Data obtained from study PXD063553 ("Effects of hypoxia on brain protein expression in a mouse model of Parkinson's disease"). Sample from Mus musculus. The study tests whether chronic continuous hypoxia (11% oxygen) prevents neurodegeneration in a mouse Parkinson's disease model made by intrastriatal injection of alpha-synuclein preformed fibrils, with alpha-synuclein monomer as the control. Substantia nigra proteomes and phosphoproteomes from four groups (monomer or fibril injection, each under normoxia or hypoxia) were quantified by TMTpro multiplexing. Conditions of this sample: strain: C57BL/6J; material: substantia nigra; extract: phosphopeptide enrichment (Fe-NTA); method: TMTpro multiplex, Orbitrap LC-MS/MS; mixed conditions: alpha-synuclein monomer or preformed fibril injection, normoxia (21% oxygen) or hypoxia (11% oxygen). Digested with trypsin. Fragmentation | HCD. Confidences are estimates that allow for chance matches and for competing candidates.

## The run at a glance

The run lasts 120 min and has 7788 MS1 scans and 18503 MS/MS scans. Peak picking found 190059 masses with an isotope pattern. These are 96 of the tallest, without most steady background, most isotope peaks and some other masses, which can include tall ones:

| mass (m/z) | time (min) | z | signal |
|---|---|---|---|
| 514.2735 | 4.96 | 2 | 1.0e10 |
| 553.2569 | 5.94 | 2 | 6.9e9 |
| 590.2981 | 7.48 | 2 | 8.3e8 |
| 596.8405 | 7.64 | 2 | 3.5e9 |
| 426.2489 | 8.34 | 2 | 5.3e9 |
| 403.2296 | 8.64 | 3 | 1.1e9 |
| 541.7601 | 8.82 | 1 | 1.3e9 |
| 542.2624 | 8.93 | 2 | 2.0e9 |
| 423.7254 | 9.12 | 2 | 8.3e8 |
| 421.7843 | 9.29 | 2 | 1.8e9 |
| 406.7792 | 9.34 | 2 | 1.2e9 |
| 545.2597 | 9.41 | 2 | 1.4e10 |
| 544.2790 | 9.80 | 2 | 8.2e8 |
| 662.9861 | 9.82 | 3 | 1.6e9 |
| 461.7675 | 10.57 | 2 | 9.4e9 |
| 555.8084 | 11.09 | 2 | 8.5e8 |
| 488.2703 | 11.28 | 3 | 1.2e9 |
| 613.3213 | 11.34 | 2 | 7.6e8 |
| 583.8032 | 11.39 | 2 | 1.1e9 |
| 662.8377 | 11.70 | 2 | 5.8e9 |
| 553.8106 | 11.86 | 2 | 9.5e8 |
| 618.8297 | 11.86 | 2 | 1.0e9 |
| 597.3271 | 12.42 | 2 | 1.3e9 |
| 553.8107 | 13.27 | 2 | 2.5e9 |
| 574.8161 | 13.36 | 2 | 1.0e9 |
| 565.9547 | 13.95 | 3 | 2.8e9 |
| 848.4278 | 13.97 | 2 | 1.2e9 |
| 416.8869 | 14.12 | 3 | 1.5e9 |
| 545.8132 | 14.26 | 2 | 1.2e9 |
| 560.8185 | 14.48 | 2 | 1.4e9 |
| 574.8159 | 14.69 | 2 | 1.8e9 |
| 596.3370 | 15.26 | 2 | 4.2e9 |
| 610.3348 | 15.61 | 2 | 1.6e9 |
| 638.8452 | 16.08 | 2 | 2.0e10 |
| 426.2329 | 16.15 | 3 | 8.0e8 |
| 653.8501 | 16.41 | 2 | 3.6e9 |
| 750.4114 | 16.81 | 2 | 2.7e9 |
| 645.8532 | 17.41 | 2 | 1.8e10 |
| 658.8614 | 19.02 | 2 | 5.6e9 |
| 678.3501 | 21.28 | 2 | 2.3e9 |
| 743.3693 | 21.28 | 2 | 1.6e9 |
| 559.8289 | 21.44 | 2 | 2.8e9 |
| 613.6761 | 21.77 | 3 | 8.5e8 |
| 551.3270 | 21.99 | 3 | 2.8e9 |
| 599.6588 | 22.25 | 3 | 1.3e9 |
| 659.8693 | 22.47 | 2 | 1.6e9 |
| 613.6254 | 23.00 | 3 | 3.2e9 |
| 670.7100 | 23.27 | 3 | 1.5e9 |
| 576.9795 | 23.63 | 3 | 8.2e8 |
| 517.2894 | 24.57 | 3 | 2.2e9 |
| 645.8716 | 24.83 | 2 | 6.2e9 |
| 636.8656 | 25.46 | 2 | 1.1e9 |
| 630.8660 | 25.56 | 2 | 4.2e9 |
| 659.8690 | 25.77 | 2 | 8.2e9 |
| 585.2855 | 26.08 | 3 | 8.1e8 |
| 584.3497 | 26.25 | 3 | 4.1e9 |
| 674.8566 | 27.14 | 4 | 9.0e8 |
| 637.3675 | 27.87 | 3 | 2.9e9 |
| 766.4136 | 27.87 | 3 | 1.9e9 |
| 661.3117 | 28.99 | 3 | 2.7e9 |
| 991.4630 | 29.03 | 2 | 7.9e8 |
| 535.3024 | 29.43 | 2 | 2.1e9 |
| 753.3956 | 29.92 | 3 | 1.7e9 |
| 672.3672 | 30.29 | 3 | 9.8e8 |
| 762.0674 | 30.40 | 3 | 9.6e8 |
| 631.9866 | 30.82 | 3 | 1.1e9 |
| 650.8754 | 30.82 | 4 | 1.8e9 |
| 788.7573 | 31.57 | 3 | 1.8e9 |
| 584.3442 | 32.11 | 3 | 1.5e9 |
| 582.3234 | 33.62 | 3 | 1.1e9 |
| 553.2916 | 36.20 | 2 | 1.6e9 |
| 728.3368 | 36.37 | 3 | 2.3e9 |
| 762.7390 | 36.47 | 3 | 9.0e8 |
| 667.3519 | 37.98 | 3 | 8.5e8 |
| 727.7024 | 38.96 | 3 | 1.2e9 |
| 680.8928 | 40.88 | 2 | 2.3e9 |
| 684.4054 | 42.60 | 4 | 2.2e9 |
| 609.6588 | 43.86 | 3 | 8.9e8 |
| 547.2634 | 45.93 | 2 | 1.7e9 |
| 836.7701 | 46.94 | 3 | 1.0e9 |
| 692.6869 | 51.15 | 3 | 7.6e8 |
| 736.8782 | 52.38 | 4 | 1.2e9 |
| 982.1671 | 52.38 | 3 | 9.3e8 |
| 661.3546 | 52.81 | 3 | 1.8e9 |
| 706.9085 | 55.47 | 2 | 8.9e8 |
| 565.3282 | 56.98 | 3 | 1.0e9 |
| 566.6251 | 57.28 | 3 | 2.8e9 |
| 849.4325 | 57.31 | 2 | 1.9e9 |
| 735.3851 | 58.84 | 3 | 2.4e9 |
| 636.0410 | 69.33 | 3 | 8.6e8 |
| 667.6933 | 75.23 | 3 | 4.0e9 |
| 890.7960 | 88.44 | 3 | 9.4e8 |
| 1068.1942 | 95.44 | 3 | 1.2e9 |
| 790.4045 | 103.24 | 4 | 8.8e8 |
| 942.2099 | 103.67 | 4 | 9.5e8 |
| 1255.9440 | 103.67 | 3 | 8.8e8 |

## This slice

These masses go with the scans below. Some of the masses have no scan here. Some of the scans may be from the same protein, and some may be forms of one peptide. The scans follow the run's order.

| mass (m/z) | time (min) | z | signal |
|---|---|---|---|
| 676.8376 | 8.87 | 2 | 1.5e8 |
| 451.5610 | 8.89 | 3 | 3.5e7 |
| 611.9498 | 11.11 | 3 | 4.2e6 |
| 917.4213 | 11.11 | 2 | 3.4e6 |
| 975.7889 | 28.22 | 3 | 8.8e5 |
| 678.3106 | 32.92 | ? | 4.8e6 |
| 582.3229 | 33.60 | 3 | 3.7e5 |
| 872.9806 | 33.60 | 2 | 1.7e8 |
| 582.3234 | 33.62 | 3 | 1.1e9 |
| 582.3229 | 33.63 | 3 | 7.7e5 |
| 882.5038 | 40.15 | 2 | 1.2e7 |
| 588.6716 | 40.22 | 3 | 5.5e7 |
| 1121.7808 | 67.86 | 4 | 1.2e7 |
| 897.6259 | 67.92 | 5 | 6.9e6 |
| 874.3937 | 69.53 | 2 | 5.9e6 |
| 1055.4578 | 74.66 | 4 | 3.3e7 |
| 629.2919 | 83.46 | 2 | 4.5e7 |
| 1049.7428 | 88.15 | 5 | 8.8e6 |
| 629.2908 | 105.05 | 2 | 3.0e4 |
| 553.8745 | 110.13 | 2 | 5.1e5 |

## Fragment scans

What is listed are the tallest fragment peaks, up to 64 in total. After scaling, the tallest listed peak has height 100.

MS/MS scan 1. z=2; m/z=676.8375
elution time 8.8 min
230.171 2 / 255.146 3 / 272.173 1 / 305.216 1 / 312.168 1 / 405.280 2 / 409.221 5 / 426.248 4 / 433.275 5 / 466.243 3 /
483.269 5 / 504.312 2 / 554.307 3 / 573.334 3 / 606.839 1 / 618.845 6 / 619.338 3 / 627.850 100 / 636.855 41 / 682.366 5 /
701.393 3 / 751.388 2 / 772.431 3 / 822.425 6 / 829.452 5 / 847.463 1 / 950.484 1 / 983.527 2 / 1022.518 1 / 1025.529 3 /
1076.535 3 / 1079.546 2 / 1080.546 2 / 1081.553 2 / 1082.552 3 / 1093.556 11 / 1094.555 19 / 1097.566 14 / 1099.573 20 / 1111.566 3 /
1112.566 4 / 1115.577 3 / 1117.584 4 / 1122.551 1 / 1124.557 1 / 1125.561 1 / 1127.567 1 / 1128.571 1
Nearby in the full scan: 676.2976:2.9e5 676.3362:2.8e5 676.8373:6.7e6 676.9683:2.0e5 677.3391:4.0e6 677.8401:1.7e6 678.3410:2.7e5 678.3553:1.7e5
Interpretation: [TMTpro]-QAS[Phospho]QAGPGPR
Confidence in the match: firm, 99%
Marked peaks: y2-NH3 255.146; y2 272.173; tag ion 305.216; y3-NH3 312.168; a1 405.280; y4-NH3 409.221; y4 426.248; b1 433.275; y5-NH3 466.243; y5 483.269; b2 504.312; y6 554.307; b3-H3PO4 573.334; p-H3PO4 2+ 627.850; y7 682.366; b4-H3PO4 701.393; y8-H3PO4 751.388; b5-H3PO4 772.431; y9-H3PO4 822.425; b6-H3PO4 829.452; b8-H3PO4 983.527

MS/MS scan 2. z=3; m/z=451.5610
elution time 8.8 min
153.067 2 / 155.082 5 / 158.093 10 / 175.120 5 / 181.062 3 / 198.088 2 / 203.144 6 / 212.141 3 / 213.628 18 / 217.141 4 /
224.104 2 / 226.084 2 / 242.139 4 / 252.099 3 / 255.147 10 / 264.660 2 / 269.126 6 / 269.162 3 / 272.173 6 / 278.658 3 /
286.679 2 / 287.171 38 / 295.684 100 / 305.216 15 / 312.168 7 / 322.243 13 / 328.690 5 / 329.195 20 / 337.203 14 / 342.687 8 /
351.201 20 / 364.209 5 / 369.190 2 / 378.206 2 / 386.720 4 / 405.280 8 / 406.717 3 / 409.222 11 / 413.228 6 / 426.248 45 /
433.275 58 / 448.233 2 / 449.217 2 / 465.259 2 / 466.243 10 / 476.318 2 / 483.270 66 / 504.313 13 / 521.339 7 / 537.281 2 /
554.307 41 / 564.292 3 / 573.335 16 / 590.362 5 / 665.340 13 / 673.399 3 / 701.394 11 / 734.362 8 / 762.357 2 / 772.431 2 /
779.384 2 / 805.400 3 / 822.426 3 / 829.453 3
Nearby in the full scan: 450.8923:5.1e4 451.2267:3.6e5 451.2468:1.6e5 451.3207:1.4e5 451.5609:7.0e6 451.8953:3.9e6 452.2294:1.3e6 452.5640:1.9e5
Same neutral mass as scan 1, in a different charge state and at about the same time. Recurring here: that scan's b1, b2, y2, y4, y5 and y6.
Interpretation: [TMTpro]-QAS[Phospho]QAGPGPR
Confidence in the match: firm, 99%
Marked peaks: int GP 155.082; y1-NH3 158.093; y1 175.120; y4 2+ 213.628; y5 2+ 242.139; y2-NH3 255.147; y2 272.173; tag ion 305.216; y3-NH3 312.168; y3 329.195; a1 405.280; y4-NH3 409.222; y4 426.248; b1 433.275; y5-NH3 466.243; a2 476.318; y5 483.270; b2 504.313; y6-NH3 537.281; y6 554.307; b3-H3PO4 573.335; y7-NH3 665.340; b4-H3PO4 701.394; b5-H3PO4 772.431; y9-H3PO4 822.426; b6-H3PO4 829.453

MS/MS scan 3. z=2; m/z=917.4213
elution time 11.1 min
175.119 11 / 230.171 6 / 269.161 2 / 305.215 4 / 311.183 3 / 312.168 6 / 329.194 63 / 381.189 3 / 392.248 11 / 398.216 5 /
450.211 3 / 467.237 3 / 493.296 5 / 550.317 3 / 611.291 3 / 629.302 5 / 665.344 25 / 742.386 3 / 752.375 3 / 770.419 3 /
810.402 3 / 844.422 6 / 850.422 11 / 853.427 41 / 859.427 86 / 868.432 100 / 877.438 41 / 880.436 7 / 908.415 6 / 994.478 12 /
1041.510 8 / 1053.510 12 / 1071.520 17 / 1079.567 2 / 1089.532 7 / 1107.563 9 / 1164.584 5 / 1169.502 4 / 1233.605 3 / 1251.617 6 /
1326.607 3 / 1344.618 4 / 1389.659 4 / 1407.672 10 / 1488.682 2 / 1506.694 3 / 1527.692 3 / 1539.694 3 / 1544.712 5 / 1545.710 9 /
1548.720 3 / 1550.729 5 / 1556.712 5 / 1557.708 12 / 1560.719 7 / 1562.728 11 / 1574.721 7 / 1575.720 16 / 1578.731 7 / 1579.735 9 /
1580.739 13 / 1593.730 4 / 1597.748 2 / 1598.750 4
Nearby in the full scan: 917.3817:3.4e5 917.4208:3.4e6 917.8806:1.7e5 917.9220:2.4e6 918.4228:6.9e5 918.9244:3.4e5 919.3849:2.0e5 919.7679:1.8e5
Interpretation: [TMTpro]-STGDSQNLGSSS[Phospho]PGR
Confidence in the match: firm, 98%
Marked peaks: y1 175.119; tag ion 305.215; y3-H2O 311.183; y3-NH3 312.168; y3 329.194; b1 392.248; y4-H3PO4 398.216; b2 493.296; b3 550.317; y7-H3PO4 629.302; b4 665.344; y8-H3PO4 742.386; b5 752.375; p-H3PO4 2+ 868.432; b6 880.436; p-H2O 2+ 908.415; b7 994.478; y11-H3PO4 1071.520; a8 1079.567; b8 1107.563; b9 1164.584; y11 1169.502; b10-H2O 1233.605; b10 1251.617; y14-H3PO4 1344.618; b12-H3PO4 1407.672

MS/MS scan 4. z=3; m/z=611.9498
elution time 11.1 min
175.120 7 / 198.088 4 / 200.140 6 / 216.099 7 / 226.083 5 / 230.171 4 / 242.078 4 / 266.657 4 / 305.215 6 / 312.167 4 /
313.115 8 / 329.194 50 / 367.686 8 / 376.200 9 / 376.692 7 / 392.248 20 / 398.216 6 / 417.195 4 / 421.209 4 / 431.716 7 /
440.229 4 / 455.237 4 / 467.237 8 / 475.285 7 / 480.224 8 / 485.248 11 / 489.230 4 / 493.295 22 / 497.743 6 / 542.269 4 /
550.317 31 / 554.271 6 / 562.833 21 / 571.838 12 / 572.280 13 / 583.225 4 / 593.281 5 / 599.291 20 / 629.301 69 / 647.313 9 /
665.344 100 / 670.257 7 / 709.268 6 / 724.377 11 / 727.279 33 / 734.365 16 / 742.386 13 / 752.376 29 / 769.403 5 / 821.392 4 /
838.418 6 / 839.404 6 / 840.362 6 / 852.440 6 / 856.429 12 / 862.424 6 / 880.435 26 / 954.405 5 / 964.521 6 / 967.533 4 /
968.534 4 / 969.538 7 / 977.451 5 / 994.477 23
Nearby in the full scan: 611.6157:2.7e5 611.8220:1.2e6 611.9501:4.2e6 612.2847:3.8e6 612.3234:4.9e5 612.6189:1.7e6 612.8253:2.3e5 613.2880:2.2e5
Same neutral mass as scan 3, at another charge and at about the same time. Recurring here: scan 3's b2, b3, b4, b5, b6, b7, y1 and y3.
Interpretation: [TMTpro]-STGDSQNLGSSS[Phospho]PGR
Confidence in the match: good, 95%
Marked peaks: y1 175.120; int SQ-H2O 198.088; int SQ 216.099; tag ion 305.215; y3-NH3 312.167; y3 329.194; b1 392.248; y4-H3PO4 398.216; b2-H2O 475.285; y5-H3PO4 485.248; b2 493.295; b3 550.317; y6-H3PO4 572.280; y5 583.225; y7-H3PO4 629.301; b4 665.344; y6 670.257; y7-H2O 709.268; a5 724.377; y7 727.279; b5-H2O 734.365; y8-H3PO4 742.386; b5 752.376; y8 840.362; a6 852.440; y9-H3PO4 856.429; b6-H2O 862.424; b6 880.435; y9 954.405; b7-NH3 977.451; b7 994.477

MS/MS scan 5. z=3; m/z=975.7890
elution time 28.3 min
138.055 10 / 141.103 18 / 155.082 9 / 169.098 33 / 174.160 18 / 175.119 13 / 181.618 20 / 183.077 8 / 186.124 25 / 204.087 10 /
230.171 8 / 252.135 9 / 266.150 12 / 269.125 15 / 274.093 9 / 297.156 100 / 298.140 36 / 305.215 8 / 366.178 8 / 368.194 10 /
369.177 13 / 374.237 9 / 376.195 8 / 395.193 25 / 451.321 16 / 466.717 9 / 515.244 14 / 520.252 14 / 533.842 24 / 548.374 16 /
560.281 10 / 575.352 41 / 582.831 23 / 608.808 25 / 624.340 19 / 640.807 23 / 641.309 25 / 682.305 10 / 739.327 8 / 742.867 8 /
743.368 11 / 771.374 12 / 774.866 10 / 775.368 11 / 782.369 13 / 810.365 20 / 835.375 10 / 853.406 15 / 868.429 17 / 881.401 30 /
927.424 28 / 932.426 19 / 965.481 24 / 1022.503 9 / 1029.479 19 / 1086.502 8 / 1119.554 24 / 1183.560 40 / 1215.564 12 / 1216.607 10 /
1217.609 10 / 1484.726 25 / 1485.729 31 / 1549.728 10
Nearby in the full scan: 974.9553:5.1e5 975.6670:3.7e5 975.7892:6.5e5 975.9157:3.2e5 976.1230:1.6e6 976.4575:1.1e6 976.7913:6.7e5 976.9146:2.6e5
Interpretation: [Acetyl]-SAPAQPPAEGTEGAAPGGGPPGPPPNM[Oxidation]TSNR
Confidence in the match: good, 90%
Marked peaks: y1 175.119; b2-H2O 183.077; int GPP 252.135; int PPA 266.150; int PGGG 269.125; int PAQ 297.156; b3 298.140; int PGGGP 366.178; int APAQ 368.194; b4 369.177; y3 376.195; int PPAE 395.193; y8 2+ 466.717; y9 2+ 515.244; y5-CH4SO 560.281; y12-CH4SO 2+ 608.808; y12 2+ 640.807; y12 2+ iso1 641.309; y16-CH4SO 2+ 742.867; y16-CH4SO 2+ iso1 743.368; y7-CH4SO 771.374; y16 2+ 774.866; y16 2+ iso1 775.368; y7 835.375; y8-CH4SO 868.429; y8 932.426; y9-CH4SO 965.481; y10-CH4SO 1022.503; y9 1029.479; y10 1086.502; y11-CH4SO 1119.554; y11 1183.560; y12-CH4SO 1216.607; y12-CH4SO iso1 1217.609; y16-CH4SO 1484.726; y16-CH4SO iso1 1485.729

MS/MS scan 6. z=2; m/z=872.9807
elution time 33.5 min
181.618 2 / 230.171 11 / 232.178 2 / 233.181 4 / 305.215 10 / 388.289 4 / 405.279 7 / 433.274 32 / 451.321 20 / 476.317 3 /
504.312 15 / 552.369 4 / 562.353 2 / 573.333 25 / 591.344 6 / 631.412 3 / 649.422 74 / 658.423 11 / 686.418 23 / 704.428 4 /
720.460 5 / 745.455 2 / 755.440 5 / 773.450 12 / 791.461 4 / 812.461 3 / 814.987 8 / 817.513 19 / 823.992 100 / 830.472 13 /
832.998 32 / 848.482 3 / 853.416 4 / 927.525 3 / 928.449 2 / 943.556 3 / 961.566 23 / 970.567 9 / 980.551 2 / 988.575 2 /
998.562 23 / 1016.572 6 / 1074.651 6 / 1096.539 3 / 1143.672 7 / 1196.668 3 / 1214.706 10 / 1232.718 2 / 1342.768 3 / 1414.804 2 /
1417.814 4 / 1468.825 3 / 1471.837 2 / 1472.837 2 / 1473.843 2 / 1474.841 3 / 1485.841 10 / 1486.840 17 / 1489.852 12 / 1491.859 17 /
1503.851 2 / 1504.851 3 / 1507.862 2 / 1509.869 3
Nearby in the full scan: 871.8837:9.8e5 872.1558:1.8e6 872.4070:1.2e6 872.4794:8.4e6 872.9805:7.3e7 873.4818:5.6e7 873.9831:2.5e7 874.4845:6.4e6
Interpretation: [TMTpro]-QAS[Phospho]ISGPAPTK[TMTpro]
Confidence in the match: good, 95%
Marked peaks: tag ion 305.215; a1 405.279; b1 433.274; y1 451.321; a2 476.317; b2 504.312; y2 552.369; b3-H3PO4 573.333; y3-H2O 631.412; y3 649.422; b4-H3PO4 686.418; y4 720.460; b5-H3PO4 773.450; y5 817.513; p-H3PO4 2+ 823.992; b6-H3PO4 830.472; b5-H2O 853.416; b7-H3PO4 927.525; b6 928.449; y7-H2O 943.556; y7 961.566; b8-H3PO4 998.562; y8 1074.651; b8 1096.539; y9-H3PO4 1143.672; b10-H3PO4 1196.668; y10-H3PO4 1214.706

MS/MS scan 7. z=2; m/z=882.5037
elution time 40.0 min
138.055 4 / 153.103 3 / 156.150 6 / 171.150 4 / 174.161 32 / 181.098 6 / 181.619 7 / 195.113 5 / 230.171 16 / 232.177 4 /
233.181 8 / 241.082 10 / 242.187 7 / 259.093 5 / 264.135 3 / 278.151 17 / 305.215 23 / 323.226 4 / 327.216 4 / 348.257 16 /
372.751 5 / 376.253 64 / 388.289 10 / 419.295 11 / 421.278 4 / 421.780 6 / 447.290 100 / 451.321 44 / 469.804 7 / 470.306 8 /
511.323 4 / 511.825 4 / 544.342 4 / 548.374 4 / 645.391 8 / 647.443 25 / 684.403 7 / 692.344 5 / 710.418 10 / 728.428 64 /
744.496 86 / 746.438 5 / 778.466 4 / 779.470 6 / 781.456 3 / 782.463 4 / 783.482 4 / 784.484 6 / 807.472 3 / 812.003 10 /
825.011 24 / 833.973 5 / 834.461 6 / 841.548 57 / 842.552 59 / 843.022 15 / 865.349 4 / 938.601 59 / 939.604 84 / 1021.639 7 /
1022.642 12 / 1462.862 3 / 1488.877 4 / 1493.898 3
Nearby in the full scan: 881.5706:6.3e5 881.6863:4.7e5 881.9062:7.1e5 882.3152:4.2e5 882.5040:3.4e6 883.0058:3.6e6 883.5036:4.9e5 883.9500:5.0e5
Interpretation: [TMTpro]-AAPTT[Phospho]PPPPVK[TMTpro]
Confidence in the match: firm, 99%
Marked peaks: int PP 195.113; tag ion 305.215; a1 348.257; b1 376.253; a2 419.295; y5 2+ 421.278; b2 447.290; y1 451.321; y6 2+ 469.804; y6 2+ iso1 470.306; y7-H3PO4 2+ 511.323; y7-H3PO4 2+ iso1 511.825; b3 544.342; b4 645.391; y3 647.443; b5-H3PO4 728.428; y4 744.496; y5 841.548; y5 iso1 842.552; y6 938.601; y7-H3PO4 1021.639

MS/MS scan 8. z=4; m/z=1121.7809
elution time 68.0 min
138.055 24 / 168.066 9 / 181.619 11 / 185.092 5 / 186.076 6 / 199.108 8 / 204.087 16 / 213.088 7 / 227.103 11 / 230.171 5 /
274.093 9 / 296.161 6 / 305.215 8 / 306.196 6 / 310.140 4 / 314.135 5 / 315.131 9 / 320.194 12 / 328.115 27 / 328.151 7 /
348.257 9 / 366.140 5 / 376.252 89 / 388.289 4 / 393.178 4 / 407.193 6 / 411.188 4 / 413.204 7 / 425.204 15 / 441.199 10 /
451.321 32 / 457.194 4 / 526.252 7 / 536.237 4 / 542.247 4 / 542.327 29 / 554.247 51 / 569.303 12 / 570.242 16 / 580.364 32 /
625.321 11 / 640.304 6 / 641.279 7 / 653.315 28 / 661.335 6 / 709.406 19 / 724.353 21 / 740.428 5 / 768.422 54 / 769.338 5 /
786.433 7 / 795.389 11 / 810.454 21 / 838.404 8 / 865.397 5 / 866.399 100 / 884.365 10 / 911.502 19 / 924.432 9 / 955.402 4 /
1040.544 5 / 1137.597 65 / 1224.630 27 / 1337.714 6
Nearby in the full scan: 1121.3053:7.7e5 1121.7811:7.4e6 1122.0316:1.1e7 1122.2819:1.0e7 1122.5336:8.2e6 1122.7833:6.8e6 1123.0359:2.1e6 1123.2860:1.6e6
Interpretation: [TMTpro]-APS[Phospho]PEPPTEEVAAETNSTPDDLEAQDALSPETTEEK[TMTpro]
Confidence in the match: good, 90%
Marked peaks: int SP 185.092; int PT 199.108; int PD 213.088; int PE 227.103; int PPT 296.161; tag ion 305.215; int PTE-H2O 310.140; int TPD 314.135; int AQD 315.131; int PDD 328.115; int PTE 328.151; a1 348.257; b1 376.252; int EPPT 425.204; int PDDL 441.199; y1 451.321; int PTEE 457.194; b3-H3PO4 542.327; int PPTEE 554.247; y7 2+ 569.303; int PDDLE 570.242; y2 580.364; b3 640.304; int PDDLEA 641.279; int PPTEEV 653.315; y3 709.406; b5-H3PO4 768.422; y4 810.454; a5 838.404; b5 866.399; y5 911.502; y6 1040.544; y7 1137.597; y8 1224.630; y9 1337.714

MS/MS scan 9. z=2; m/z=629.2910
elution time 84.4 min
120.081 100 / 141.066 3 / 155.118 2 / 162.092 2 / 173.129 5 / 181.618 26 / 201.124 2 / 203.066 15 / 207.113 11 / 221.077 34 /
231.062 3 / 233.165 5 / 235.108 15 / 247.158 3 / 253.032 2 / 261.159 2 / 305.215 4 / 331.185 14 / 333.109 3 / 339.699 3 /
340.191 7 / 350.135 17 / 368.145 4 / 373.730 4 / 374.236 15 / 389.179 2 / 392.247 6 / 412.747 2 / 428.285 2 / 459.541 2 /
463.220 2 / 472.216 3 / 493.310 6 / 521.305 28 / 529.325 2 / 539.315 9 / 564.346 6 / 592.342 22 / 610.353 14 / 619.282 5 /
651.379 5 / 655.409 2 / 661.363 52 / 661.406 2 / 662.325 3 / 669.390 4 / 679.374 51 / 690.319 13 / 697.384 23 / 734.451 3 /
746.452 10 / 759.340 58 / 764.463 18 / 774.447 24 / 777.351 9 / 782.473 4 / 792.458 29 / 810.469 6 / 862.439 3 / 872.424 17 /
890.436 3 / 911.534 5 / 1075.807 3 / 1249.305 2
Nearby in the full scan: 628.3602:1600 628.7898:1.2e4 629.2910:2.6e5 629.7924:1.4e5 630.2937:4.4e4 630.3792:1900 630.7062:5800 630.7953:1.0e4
Interpretation: [TMTpro]-S[Phospho]FASLFSD
Confidence in the match: firm, 99%
Marked peaks: imm F 120.081; int SL-CO 173.129; int SL 201.124; y2-H2O 203.066; int FS-CO 207.113; y2 221.077; int LF-CO 233.165; int FS 235.108; int LF 261.159; tag ion 305.215; y3-H2O 350.135; y3 368.145; y4-H2O 463.220; b1 472.216; b2-H3PO4 521.305; b3-H3PO4 592.342; b2 619.282; a3 662.325; b4-H3PO4 679.374; b3 690.319; b4-H2O 759.340; b4 777.351; b5-H3PO4 792.458; a5 862.439; b5-H2O 872.424; b5 890.436

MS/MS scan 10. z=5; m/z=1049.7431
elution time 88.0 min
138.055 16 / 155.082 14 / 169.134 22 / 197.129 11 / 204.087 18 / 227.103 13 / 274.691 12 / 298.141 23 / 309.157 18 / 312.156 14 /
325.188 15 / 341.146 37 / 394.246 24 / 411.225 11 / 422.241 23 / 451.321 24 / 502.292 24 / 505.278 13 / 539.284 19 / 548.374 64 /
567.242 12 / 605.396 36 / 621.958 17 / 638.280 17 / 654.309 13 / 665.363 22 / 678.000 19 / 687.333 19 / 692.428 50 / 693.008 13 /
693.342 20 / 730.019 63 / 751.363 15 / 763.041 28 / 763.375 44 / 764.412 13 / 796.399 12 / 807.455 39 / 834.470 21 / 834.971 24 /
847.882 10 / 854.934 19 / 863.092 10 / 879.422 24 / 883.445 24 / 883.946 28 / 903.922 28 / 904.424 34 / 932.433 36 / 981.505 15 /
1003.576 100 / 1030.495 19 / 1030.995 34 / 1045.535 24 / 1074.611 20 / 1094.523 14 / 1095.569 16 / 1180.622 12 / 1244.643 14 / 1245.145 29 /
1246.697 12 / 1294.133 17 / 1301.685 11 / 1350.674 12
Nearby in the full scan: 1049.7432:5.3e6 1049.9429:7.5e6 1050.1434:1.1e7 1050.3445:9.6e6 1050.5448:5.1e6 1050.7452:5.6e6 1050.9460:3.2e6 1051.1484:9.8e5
Interpretation: unknown

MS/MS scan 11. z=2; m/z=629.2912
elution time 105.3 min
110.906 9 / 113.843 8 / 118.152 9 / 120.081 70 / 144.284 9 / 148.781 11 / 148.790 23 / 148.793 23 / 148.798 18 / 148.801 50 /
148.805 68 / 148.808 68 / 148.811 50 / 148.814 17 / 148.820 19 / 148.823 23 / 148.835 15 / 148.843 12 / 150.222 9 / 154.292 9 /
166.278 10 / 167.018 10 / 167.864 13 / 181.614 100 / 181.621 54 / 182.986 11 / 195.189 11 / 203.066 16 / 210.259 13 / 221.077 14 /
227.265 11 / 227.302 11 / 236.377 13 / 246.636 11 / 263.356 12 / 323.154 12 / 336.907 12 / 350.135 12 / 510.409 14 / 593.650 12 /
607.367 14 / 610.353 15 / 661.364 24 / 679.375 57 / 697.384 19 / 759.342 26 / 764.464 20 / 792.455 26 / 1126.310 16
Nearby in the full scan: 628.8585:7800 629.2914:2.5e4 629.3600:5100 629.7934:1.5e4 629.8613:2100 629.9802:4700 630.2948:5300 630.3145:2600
Interpretation: [TMTpro]-SFASLFS[Phospho]D
Confidence in the match: good, 85%
Competing matches: [TMTpro]-SFAS[Phospho]LFSD (speculative, 15%)
Marked peaks (top candidate): imm F 120.081; y2-H3PO4 203.066; y3-H3PO4 350.135; b3 610.353; b4-H2O 679.375; b4 697.384; b5-H2O 792.455

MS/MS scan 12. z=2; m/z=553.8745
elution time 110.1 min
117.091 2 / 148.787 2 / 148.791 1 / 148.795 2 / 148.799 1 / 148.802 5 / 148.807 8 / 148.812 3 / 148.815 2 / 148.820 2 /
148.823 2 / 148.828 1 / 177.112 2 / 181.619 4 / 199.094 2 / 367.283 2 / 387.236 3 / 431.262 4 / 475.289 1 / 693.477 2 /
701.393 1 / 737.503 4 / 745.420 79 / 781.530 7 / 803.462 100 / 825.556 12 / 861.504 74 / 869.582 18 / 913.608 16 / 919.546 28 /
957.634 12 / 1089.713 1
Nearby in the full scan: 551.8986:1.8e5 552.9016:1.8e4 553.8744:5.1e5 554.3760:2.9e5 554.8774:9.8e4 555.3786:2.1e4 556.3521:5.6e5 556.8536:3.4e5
Interpretation: unidentified

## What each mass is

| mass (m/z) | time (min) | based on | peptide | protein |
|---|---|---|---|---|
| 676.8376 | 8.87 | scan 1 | [TMTpro]-QAS[Phospho]QAGPGPR | Syn1 |
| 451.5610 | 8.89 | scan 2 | [TMTpro]-QAS[Phospho]QAGPGPR | Syn1 |
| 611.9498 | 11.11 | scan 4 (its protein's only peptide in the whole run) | [TMTpro]-STGDSQNLGSSS[Phospho]PGR | Gas7 (rests on one peptide) |
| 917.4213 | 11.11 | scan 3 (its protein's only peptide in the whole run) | [TMTpro]-STGDSQNLGSSS[Phospho]PGR | Gas7 (rests on one peptide) |
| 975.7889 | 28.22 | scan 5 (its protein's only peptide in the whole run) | [Acetyl]-SAPAQPPAEGTEGAAPGGGPPGPPPNM[Oxidation]TSNR | Vamp1 (rests on one peptide) |
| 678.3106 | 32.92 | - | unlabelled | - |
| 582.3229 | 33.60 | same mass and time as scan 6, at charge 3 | [TMTpro]-QAS[Phospho]ISGPAPTK[TMTpro] | Syn1 |
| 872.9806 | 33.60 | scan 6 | [TMTpro]-QAS[Phospho]ISGPAPTK[TMTpro] | Syn1 |
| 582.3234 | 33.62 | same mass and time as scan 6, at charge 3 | [TMTpro]-QAS[Phospho]ISGPAPTK[TMTpro] | Syn1 |
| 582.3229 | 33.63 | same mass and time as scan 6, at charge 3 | [TMTpro]-QAS[Phospho]ISGPAPTK[TMTpro] | Syn1 |
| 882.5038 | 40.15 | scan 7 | [TMTpro]-AAPTT[Phospho]PPPPVK[TMTpro] | Nckipsd |
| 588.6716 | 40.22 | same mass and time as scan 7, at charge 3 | [TMTpro]-AAPTT[Phospho]PPPPVK[TMTpro] | Nckipsd |
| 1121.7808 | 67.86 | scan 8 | [TMTpro]-APS[Phospho]PEPPTEEVAAETNSTPDDLEAQDALSPETTEEK[TMTpro] | Nckipsd |
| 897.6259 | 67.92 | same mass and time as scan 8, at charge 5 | [TMTpro]-APS[Phospho]PEPPTEEVAAETNSTPDDLEAQDALSPETTEEK[TMTpro] | Nckipsd |
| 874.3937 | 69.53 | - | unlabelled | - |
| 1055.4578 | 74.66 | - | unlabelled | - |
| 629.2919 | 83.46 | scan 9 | [TMTpro]-S[Phospho]FASLFSD | Syn1 (or a close relative) |
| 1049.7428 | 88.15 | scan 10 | unlabelled | - |
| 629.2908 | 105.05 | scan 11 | [TMTpro]-SFASLFS[Phospho]D (site uncertain) | Syn1 (or a close relative) |
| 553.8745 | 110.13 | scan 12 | unlabelled | - |

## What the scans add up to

- Scans 1, 2, 6, 9 and 11: 3 peptides of Synapsin-1 (Syn1, O88935). These scans cover residues 566-576, 603-612 and 699-706 of its 706 residues. 1 of the peptides could also come from a close relative.
- Scans 7 and 8: 2 peptides of NCK-interacting protein with SH3 domain (Nckipsd, Q9ESJ4). These scans cover residues 170-180 and 258-293 of its 714 residues.